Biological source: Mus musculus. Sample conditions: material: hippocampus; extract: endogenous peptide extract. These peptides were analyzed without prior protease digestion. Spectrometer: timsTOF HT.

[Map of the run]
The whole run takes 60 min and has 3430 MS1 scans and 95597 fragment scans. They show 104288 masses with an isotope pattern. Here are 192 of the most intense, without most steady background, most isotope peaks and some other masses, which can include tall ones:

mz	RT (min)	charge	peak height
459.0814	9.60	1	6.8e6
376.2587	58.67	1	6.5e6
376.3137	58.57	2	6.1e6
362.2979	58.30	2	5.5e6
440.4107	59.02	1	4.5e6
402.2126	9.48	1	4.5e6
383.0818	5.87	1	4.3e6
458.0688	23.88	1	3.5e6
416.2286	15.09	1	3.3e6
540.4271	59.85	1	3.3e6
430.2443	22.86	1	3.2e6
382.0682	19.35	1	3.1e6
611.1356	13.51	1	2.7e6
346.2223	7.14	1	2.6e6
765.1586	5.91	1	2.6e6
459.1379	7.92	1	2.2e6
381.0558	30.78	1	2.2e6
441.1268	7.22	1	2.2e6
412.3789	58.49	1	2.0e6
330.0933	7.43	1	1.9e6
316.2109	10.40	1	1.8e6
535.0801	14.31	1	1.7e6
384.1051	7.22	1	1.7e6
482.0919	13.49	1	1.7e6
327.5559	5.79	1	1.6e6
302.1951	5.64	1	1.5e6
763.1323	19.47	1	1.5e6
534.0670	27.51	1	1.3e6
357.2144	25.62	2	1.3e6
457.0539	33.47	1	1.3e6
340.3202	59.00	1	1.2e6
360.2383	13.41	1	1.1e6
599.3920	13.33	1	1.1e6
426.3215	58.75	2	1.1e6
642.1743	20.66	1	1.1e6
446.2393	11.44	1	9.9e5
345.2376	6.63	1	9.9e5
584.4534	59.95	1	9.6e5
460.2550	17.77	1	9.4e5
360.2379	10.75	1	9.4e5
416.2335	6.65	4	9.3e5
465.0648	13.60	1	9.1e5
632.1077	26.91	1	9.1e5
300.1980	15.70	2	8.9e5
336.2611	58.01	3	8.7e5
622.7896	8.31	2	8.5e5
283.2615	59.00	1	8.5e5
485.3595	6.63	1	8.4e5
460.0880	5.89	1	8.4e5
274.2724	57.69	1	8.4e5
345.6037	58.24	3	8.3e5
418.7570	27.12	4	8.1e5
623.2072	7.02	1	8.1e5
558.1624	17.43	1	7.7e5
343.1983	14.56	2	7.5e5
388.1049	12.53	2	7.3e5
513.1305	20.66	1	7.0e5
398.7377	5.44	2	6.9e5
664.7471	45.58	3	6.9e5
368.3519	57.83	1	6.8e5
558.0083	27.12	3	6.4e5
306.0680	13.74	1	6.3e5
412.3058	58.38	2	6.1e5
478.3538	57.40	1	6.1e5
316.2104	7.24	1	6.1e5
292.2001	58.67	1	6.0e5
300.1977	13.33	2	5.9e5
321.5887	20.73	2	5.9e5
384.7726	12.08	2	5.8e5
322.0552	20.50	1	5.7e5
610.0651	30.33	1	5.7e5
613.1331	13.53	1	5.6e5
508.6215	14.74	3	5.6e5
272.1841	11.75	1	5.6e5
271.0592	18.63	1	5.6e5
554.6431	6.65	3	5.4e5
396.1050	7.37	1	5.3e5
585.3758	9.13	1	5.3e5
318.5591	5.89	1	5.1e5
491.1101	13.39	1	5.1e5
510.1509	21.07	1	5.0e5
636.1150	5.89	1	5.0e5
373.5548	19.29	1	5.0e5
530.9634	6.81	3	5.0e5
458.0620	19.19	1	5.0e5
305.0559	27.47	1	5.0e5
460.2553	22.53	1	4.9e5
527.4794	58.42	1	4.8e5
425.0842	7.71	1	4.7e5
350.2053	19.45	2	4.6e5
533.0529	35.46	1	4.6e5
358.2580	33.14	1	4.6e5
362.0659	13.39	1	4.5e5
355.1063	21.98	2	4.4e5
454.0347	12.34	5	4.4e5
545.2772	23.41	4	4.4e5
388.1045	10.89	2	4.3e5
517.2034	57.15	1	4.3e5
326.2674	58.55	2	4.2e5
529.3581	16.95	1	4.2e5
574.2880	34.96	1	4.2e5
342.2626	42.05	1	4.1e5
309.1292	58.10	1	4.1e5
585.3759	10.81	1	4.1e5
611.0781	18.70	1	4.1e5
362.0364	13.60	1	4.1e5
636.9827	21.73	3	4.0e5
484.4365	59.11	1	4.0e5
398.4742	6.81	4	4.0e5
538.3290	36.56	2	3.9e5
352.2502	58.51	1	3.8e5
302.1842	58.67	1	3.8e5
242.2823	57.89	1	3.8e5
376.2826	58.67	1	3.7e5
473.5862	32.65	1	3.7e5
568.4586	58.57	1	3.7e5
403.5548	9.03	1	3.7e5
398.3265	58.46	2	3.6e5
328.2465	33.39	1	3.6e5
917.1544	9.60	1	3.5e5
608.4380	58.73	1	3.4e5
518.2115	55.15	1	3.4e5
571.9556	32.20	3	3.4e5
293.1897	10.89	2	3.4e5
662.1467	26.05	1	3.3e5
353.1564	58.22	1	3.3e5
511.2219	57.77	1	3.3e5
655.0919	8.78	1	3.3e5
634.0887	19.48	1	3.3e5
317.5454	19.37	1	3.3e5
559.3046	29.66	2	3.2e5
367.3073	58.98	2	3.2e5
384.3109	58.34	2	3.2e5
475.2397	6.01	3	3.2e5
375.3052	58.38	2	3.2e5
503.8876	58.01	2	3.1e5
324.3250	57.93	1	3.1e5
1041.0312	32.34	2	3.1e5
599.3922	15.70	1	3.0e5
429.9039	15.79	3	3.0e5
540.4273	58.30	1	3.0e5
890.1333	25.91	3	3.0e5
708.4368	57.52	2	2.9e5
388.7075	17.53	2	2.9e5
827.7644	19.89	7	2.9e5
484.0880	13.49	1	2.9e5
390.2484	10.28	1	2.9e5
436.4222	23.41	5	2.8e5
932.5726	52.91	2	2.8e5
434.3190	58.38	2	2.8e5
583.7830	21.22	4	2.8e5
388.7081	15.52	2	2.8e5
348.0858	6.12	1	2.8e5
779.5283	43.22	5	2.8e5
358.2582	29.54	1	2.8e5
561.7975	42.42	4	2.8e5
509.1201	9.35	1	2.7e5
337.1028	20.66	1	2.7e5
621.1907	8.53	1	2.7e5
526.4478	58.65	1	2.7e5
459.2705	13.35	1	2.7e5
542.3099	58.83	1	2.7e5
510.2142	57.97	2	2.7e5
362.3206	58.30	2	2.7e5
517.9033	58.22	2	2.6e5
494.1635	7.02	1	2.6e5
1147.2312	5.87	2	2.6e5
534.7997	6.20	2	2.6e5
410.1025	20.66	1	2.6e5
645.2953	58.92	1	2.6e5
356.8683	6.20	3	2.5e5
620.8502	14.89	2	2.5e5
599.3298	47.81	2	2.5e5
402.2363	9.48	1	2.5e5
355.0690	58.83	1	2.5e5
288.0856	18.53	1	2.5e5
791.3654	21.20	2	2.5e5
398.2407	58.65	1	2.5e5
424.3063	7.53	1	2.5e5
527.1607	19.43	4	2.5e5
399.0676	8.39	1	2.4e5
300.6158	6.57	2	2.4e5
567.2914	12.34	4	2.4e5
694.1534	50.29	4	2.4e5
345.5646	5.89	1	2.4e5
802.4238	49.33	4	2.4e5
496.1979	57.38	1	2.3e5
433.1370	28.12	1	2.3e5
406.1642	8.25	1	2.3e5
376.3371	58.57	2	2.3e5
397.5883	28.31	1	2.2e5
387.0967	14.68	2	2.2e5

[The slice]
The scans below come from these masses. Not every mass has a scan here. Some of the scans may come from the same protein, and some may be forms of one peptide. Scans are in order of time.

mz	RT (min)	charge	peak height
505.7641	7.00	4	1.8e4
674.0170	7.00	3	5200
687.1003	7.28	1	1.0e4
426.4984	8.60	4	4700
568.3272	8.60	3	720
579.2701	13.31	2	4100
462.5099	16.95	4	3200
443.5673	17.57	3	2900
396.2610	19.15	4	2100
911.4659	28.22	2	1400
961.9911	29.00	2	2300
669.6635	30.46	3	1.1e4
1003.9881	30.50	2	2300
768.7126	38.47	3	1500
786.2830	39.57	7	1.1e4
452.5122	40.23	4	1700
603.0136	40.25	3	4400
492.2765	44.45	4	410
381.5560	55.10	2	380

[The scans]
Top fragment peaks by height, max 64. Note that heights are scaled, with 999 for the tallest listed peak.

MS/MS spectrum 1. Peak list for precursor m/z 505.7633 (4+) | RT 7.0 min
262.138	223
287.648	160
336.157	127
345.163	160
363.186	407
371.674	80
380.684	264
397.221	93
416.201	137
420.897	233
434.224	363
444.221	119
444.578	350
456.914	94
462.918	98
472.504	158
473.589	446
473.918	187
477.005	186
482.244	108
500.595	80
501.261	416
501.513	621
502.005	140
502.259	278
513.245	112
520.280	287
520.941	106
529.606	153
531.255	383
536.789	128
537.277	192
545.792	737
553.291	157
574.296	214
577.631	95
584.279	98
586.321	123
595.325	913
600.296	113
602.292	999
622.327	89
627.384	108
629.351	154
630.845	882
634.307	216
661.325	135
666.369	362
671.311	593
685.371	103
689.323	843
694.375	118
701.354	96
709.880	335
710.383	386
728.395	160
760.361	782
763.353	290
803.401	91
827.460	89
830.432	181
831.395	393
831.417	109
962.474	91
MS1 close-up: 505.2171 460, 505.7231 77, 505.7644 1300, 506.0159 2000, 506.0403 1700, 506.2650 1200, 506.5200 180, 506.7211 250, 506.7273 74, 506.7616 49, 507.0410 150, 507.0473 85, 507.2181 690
Marked peaks:
262.138	y2
363.186	y3
434.224	y4
634.307	y6
763.353	y7
962.474	y9
545.792	y10++
595.325	y11++
397.221	y11+++
630.845	y12++
420.897	y12+++
666.369	y13++
444.578	y13+++
709.880	y14++
473.589	y14+++
444.221	b4
531.255	b5
602.292	b6
689.323	b7
345.163	b7++
760.361	b8
380.684	b8++
831.395	b9
416.201	b9++
629.351	b13++
462.918	b14+++
529.606	b16+++
553.291	b17+++
536.789	y10-H2O++
537.277	y10-NH3++
586.321	y11-H2O++
622.327	y12-NH3++
701.354	y14-NH3++
513.245	b5-H2O
584.279	b6-H2O
671.311	b7-H2O
336.157	b7-H2O++
371.674	b8-H2O++
574.296	a6
661.325	a7
803.401	a9
501.261	parent-H2O++++
501.513	parent-NH3++++
710.383	y14++ isotope
Match: SARESASAAVKAKEEAATKD
Confidence: 0.99
Protein: DNA (cytosine-5)-methyltransferase 1 (Dnmt1, P13864)

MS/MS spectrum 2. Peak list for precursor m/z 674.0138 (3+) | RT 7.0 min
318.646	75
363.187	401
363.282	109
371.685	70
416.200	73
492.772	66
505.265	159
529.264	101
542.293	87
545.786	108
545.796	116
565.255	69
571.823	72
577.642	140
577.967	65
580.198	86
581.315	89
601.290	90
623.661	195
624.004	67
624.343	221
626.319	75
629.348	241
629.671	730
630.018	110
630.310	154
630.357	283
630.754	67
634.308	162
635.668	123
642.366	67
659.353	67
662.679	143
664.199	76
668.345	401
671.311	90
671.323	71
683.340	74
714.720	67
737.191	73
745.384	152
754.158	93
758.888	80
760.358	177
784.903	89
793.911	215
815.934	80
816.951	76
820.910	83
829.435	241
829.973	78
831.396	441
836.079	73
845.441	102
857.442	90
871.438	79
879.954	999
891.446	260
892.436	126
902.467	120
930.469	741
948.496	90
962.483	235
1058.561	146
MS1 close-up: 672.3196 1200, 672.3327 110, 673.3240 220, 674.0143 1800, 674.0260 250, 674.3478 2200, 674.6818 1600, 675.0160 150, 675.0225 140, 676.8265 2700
Same neutral mass as scan 1, in a different charge state and at about the same time. Shared peaks include scan 1's b8, b9, b9++, b13++, y3, y6, y9 and y10++.
Marked peaks:
363.187	y3
505.265	y5
634.308	y6
891.446	y8
962.483	y9
545.786	y10++
745.384	y15++
760.358	b8
831.396	b9
416.200	b9++
930.469	b10
1058.561	b11
629.348	b13++
793.911	b16++
829.435	b17++
879.954	b18++
671.311	b7-H2O
371.685	b8-H2O++
784.903	b16-H2O++
820.910	b17-NH3++
871.438	b18-NH3++
902.467	a10
668.345	parent-NH3+++
Match: SARESASAAVKAKEEAATKD
Confidence: 0.99
Protein: DNA (cytosine-5)-methyltransferase 1 (Dnmt1, P13864)

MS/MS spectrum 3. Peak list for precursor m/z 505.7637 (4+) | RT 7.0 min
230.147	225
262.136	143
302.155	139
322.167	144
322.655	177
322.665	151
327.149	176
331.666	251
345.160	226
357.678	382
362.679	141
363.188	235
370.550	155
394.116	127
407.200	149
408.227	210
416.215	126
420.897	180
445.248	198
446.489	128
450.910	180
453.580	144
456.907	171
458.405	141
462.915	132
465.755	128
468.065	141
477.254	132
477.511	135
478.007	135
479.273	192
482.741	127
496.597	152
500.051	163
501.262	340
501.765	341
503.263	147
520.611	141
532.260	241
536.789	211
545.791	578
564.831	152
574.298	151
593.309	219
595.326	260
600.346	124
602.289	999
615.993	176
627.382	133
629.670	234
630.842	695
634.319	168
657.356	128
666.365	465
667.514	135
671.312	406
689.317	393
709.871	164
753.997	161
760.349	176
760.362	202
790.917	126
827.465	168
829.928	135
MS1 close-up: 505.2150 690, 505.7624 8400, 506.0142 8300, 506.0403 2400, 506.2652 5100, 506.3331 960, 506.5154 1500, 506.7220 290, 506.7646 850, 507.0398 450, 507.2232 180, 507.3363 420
Same precursor as scan 1 and at about the same time. The peaks in common include that scan's y2, y3, y10++, y11++, y12++, y12+++, y13++ and y14++.
Marked peaks:
262.136	y2
363.188	y3
545.791	y10++
595.326	y11++
630.842	y12++
420.897	y12+++
666.365	y13++
709.871	y14++
602.289	b6
689.317	b7
345.160	b7++
760.362	b8
462.915	b14+++
629.670	b19+++
416.215	y4-H2O
536.789	y10-H2O++
657.356	y13-H2O++
671.312	b7-H2O
407.200	b9-H2O++
574.298	a6
501.262	parent-H2O++++
230.147	int. TK
Match: SARESASAAVKAKEEAATKD
Confidence: 0.90
Protein: DNA (cytosine-5)-methyltransferase 1 (Dnmt1, P13864)

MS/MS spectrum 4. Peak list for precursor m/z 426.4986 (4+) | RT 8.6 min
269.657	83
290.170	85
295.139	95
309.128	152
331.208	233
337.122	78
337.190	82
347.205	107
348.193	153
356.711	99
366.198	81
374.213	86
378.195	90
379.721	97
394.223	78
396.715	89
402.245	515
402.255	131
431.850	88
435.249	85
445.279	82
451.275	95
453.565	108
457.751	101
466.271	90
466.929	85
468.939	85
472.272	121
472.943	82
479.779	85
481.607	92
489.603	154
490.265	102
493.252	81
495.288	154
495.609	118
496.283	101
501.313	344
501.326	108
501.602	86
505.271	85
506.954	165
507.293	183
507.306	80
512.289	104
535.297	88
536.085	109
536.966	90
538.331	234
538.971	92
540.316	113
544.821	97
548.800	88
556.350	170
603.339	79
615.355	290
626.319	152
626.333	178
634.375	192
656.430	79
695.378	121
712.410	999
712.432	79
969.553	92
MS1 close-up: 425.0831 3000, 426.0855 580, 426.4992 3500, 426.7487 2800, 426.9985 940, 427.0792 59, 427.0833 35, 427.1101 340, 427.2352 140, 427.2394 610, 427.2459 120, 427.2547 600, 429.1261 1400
Marked peaks:
331.208	y3
402.245	y4
501.313	y5
615.355	y6
712.410	y7
356.711	y7++
969.553	y9
634.375	y12++
468.939	y13+++
506.954	y14+++
493.252	b5
496.283	b9++
695.378	y7-NH3
348.193	y7-NH3++
540.316	y10-H2O++
309.128	int. NHG
507.293	y14+++ isotope
Match: ALNHGLKKEPNVARVG
Confidence: 0.99
Protein: Sphingomyelin phosphodiesterase (Smpd1, Q04519)

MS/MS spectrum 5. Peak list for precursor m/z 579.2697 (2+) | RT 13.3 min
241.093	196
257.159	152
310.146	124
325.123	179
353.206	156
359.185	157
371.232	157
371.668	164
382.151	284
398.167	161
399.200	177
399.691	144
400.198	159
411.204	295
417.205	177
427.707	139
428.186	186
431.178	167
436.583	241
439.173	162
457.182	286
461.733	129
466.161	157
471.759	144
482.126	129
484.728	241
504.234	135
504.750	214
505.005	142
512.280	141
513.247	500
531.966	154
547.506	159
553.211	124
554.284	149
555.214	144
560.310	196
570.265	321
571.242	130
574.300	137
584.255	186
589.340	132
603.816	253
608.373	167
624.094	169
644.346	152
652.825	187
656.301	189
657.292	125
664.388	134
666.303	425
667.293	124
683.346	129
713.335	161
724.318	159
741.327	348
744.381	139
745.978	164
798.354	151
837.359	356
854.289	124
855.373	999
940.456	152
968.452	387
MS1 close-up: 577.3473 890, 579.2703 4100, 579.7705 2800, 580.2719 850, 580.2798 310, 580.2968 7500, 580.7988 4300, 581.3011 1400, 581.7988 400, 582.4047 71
Marked peaks:
417.205	y5
644.346	y8
457.182	b8
741.327	b12
798.354	b13
855.373	b14
968.452	b15
325.123	b6-H2O
382.151	b7-H2O
439.173	b8-H2O
553.211	b10-H2O
666.303	b11-H2O
837.359	b14-H2O
713.335	a12
570.265	parent-H2O++
Match: GGGGGGGGGGLGGGLGN
Confidence: 0.90
Protein: Calpain small subunit 1 (Capns1, O88456)

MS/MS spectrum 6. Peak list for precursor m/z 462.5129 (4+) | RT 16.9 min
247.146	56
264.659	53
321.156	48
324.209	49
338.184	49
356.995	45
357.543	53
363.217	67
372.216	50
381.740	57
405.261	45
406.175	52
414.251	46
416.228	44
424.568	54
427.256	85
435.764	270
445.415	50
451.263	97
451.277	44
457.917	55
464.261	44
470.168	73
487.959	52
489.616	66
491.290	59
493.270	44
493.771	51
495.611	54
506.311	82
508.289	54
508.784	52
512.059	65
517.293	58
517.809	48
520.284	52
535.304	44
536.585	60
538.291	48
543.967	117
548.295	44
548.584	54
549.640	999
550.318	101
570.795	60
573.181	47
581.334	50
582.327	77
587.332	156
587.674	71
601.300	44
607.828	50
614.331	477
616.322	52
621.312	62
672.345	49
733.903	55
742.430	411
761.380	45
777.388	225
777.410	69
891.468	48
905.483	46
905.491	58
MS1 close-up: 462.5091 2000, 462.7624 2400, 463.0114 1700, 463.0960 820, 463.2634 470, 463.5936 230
Marked peaks:
338.184	y2
451.263	y3
614.331	y4
742.430	y5
435.764	y6++
493.270	y7++
607.828	y9++
549.640	y12+++
587.332	y13+++
520.284	b4
321.156	y2-NH3
427.256	y6-NH3++
548.295	y8-H2O++
733.903	y11-NH3++
493.771	y7++ isotope
Match: SLYRLTQDKKYLYR
Confidence: 0.99
Protein: LanC-like protein 2 (Lancl2, Q9JJK2)

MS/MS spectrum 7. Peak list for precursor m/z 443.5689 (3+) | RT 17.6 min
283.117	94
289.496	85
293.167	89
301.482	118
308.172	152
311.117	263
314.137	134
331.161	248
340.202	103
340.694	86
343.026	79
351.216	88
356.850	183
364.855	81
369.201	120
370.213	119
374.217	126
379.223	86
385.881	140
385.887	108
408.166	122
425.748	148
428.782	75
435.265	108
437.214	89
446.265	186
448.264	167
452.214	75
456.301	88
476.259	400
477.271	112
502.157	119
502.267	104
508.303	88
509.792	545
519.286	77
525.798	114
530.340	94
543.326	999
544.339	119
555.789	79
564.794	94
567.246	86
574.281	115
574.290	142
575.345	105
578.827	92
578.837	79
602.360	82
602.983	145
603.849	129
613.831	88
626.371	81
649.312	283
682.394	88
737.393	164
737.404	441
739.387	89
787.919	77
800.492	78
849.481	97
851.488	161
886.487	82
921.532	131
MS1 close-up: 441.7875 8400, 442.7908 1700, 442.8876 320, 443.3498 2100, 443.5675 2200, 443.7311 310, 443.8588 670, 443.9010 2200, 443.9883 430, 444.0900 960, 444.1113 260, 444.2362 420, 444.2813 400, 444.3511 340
Marked peaks:
446.265	y4
543.326	y5
340.694	y6++
737.404	y7
369.201	y7++
425.748	y8++
921.532	y9
509.792	y10++
385.881	y11+++
311.117	b2
408.166	b3
649.312	b6
555.789	b10++
574.281	b5-H2O
283.117	a2
308.172	int. LGH
476.259	int. PALGH
Match: [Acetyl]-MHPALGHPRALS
Confidence: 0.99
Protein: Transmembrane protein 121B (Tmem121b, Q99MX7)

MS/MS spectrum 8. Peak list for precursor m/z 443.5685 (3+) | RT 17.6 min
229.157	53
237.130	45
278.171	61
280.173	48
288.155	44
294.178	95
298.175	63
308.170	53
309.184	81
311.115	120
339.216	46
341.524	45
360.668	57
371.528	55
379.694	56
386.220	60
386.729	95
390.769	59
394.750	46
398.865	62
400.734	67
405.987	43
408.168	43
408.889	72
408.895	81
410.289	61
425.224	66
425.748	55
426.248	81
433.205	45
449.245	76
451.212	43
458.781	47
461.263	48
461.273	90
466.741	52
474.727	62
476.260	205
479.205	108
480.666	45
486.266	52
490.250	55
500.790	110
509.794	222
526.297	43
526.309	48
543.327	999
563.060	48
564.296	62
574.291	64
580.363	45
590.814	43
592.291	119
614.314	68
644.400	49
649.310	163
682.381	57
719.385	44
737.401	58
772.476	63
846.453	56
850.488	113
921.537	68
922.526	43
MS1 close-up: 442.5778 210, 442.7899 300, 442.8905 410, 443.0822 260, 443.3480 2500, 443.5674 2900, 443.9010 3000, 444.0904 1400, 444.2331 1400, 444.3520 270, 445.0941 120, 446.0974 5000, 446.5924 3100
The same precursor as scan 7 and at about the same time. Recurring here: scan 7's b2, b3, b6, y5, y7, y8++, y9 and y10++.
Marked peaks:
543.327	y5
737.401	y7
850.488	y8
425.748	y8++
921.537	y9
461.263	y9++
509.794	y10++
311.115	b2
408.168	b3
479.205	b4
592.291	b5
649.310	b6
526.297	y5-NH3
719.385	y7-H2O
500.790	y10-H2O++
433.205	b8-H2O++
451.212	a4
564.296	a5
308.170	int. LGH
476.260	int. PALGH
Match: [Acetyl]-MHPALGHPRALS
Confidence: 0.99
Protein: Transmembrane protein 121B (Tmem121b, Q99MX7)

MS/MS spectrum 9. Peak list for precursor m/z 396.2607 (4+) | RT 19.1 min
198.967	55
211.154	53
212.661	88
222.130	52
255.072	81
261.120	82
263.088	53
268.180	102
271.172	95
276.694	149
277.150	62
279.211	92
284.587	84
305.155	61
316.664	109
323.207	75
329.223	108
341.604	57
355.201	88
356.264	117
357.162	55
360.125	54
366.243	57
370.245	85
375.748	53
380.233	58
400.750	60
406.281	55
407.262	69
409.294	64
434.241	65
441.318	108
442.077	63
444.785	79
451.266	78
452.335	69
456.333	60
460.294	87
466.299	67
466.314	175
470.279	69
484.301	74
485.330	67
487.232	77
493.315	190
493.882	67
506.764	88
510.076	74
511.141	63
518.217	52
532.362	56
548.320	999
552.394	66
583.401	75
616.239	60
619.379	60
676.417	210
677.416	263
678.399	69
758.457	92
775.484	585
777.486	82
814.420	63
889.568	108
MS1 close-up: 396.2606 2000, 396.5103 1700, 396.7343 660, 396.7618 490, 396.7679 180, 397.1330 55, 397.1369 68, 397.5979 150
Marked peaks:
451.266	y3
548.320	y4
676.417	y5
775.484	y6
444.785	y7++
493.315	y8++
356.264	b3
271.172	y2-NH3
434.241	y3-NH3
758.457	y6-NH3
466.314	b4-H2O
370.245	int. KQL
Match: KVKQLPLVKPYLR
Confidence: 0.99
Protein: Clathrin heavy chain 1 (Cltc, Q68FD5)

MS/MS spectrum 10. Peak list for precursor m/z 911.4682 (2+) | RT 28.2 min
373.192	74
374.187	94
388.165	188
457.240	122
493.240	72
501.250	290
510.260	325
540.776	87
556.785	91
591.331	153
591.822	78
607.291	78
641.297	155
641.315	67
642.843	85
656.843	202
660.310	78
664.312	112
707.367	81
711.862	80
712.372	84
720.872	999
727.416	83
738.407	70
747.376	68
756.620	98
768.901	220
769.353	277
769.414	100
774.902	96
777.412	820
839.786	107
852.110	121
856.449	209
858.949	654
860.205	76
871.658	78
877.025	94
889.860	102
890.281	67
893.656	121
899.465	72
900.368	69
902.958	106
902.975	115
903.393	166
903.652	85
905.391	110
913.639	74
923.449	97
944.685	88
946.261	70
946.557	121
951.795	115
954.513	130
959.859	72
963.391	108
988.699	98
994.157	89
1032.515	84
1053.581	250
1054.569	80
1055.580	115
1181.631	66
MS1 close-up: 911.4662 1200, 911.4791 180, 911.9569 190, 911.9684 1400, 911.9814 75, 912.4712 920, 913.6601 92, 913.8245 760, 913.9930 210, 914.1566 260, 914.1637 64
Marked peaks:
510.260	y4
641.297	y5
769.353	y7
747.376	y13++
457.240	b5
954.513	b9
1053.581	b10
1181.631	b12
591.331	b12++
656.843	b13++
720.872	b14++
777.412	b15++
858.949	b16++
711.862	b14-H2O++
768.901	b15-NH3++
902.958	parent-NH3++
373.192	int. MQL
388.165	int. GAMQ
Match: GISAQQNRVVGAMQLYS
Confidence: 0.99
Protein: Clathrin heavy chain 1 (Cltc, Q68FD5)

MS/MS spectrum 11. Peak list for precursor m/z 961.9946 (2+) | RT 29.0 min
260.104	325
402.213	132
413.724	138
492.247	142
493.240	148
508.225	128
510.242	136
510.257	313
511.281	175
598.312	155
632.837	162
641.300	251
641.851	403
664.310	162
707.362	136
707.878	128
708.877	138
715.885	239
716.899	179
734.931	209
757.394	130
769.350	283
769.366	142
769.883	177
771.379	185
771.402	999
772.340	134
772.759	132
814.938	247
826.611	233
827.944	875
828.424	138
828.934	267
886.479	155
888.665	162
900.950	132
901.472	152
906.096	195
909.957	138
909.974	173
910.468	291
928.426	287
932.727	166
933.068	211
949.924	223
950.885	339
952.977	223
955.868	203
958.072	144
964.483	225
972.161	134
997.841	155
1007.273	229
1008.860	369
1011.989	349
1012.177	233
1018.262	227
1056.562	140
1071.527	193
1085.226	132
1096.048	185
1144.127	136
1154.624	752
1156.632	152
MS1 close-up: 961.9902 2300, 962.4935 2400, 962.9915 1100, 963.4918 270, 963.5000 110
Relative to scan 10, the neutral mass is about 101.05 Da heavier. The peaks in common include that scan's y4, y5 and y7. Moved by the same mass, divided by the ion's charge: that scan's b10 to 1154.624 (b11 here), b12++ to 641.851 (b13++ here), b13++ to 707.362 (b14++ here), b14++ to 771.402 (b15++ here), b15++ to 827.944 (b16++ here).
Marked peaks:
510.257	y4
641.300	y5
769.350	y7
1154.624	b11
641.851	b13++
707.362	b14++
771.402	b15++
827.944	b16++
492.247	y4-H2O
632.837	b13-H2O++
900.950	b17-NH3++
952.977	parent-H2O++
Match: TGISAQQNRVVGAMQLYS
Confidence: 0.90
Protein: Clathrin heavy chain 1 (Cltc, Q68FD5)

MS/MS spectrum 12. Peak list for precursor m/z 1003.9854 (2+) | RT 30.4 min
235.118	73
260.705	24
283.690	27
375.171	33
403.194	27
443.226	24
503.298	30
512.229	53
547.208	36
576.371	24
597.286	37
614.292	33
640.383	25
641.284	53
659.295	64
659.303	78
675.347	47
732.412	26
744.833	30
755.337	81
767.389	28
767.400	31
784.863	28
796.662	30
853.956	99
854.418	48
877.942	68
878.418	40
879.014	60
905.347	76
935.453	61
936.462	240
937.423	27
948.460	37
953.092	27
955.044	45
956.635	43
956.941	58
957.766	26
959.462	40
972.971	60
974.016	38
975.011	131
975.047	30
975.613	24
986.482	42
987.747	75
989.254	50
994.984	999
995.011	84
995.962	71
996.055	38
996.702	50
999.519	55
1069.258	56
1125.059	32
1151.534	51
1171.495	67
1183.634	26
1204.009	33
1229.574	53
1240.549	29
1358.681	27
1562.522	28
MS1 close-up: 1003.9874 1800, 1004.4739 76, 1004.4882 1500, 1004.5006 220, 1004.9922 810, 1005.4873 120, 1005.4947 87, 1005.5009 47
Marked peaks:
503.298	y4
767.400	y6
935.453	y16++
235.118	b2
512.229	b4
659.295	b5
877.942	y15-H2O++
641.284	b5-H2O
878.418	b15-H2O++
994.984	parent-H2O++
Match: HPYNFPEGNALTYIRNT
Confidence: 0.90
Protein: Polypeptide N-acetylgalactosaminyltransferase 16 (Galnt16, Q9JJ61)

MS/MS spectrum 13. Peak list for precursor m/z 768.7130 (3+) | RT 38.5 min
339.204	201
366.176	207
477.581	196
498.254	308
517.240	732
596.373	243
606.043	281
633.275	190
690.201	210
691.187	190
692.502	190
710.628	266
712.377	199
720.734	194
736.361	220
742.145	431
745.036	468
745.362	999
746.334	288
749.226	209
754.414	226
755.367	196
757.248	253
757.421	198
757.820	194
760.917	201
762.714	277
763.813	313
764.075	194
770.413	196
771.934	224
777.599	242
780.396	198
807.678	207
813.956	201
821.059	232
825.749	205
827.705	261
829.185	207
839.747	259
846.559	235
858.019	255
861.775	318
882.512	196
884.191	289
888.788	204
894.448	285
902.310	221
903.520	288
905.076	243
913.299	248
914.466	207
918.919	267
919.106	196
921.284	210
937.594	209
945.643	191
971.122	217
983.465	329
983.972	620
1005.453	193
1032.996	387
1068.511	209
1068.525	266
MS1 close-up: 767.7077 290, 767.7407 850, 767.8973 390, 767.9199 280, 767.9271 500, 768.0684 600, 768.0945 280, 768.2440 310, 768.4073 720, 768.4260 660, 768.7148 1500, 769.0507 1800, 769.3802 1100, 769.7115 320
Marked peaks:
517.240	y4
745.362	y6
498.254	y8++
983.465	y16++
1032.996	y17++
1068.525	y18++
745.036	y19+++
339.204	b4
780.396	b14++
894.448	b16++
762.714	parent-H2O+++
366.176	int. DLH
983.972	y16++ isotope
Match: APAVGQFWHVTDLHLDPTYH
Confidence: 0.90
Protein: Cyclic GMP-AMP phosphodiesterase SMPDL3A (Smpdl3a, P70158)

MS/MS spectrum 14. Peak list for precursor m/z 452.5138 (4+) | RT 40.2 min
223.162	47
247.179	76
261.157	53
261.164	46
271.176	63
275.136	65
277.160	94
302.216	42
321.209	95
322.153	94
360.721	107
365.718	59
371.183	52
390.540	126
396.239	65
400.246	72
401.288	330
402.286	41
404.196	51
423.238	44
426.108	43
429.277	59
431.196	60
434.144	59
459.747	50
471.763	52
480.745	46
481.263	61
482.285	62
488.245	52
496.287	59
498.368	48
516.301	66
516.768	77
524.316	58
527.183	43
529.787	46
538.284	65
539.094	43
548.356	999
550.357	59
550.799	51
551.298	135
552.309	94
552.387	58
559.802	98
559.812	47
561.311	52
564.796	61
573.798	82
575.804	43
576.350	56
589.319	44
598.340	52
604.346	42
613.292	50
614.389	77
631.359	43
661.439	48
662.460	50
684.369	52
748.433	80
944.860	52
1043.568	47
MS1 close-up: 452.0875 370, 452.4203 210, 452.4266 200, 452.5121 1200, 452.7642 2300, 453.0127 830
Marked peaks:
401.288	y3
548.356	y4
661.439	y5
748.433	b7
573.798	b10++
271.176	y2-NH3
365.718	b7-H2O++
471.763	b9-H2O++
564.796	b10-H2O++
Match: AKKVGYTPDWIFLLR
Confidence: 0.90
Protein: Clathrin heavy chain 1 (Cltc, Q68FD5)

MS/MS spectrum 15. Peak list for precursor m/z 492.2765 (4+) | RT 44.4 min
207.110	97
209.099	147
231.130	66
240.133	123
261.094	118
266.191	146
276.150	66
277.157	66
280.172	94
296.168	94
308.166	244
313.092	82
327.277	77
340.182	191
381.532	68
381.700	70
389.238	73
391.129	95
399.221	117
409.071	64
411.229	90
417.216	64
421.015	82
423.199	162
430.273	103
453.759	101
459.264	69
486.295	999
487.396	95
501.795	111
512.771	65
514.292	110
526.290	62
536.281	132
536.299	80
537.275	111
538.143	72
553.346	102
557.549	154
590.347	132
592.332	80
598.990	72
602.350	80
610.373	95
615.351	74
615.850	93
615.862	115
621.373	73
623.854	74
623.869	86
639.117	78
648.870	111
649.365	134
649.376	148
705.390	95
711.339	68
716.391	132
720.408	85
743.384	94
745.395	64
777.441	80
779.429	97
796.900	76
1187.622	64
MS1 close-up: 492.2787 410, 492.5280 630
Marked peaks:
389.238	y3
486.295	y4
209.099	b2
308.166	b3
423.199	b4
536.281	b5
649.365	b6
453.759	b8++
623.854	b11++
705.390	b12++
615.351	b11-NH3++
280.172	a3
621.373	a6
615.850	b11-NH3++ isotope
Match: AHVDLIEKLLNYAPLEK
Confidence: 0.90
Protein: DNA-directed RNA polymerases I, II, and III subunit RPABC5 (Polr2l, P62876)

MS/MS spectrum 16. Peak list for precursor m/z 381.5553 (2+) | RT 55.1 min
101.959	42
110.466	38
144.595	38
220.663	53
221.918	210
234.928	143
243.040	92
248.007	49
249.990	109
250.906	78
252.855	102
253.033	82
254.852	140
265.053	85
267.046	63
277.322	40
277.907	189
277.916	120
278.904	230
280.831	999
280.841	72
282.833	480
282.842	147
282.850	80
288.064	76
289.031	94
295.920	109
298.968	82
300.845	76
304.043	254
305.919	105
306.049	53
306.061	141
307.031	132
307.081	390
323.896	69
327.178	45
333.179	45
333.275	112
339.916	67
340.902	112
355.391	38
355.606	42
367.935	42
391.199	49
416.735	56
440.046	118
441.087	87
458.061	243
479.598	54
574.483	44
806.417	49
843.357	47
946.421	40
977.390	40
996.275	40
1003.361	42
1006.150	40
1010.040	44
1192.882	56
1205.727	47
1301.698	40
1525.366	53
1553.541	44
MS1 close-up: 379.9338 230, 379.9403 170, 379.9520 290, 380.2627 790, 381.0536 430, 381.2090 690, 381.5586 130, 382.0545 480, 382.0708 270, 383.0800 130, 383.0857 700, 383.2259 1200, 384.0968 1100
Marked peaks: -
Match: unknown

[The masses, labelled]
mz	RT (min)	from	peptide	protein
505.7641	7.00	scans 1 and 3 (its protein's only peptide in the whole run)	SARESASAAVKAKEEAATKD	Dnmt1 (rests on one peptide)
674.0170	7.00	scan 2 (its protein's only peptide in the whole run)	SARESASAAVKAKEEAATKD	Dnmt1 (rests on one peptide)
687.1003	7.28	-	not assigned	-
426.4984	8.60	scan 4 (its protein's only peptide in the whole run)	ALNHGLKKEPNVARVG	Smpd1 (rests on one peptide)
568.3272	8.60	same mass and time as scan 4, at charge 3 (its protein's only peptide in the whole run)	ALNHGLKKEPNVARVG	Smpd1 (rests on one peptide)
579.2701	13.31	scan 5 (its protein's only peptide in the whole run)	GGGGGGGGGGLGGGLGN	Capns1 (rests on one peptide)
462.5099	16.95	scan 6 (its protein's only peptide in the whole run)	SLYRLTQDKKYLYR	Lancl2 (rests on one peptide)
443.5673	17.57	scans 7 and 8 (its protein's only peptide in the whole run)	[Acetyl]-MHPALGHPRALS	Tmem121b (rests on one peptide)
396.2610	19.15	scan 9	KVKQLPLVKPYLR	Cltc
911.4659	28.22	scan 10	GISAQQNRVVGAMQLYS	Cltc
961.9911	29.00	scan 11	TGISAQQNRVVGAMQLYS	Cltc
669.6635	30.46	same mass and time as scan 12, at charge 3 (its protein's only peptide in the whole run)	HPYNFPEGNALTYIRNT	Galnt16 (rests on one peptide)
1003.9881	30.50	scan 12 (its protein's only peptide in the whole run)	HPYNFPEGNALTYIRNT	Galnt16 (rests on one peptide)
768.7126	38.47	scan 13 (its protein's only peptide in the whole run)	APAVGQFWHVTDLHLDPTYH	Smpdl3a (rests on one peptide)
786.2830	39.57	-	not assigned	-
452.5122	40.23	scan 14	AKKVGYTPDWIFLLR	Cltc
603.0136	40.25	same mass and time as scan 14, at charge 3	AKKVGYTPDWIFLLR	Cltc
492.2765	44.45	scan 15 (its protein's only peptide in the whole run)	AHVDLIEKLLNYAPLEK	Polr2l (rests on one peptide)
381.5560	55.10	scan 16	not assigned	-

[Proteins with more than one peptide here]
- Scans 9, 10, 11 and 14: 4 peptides of Clathrin heavy chain 1 (Cltc, Q68FD5). These scans cover residues 168-185, 505-519 and 1441-1453 of its 1675 residues.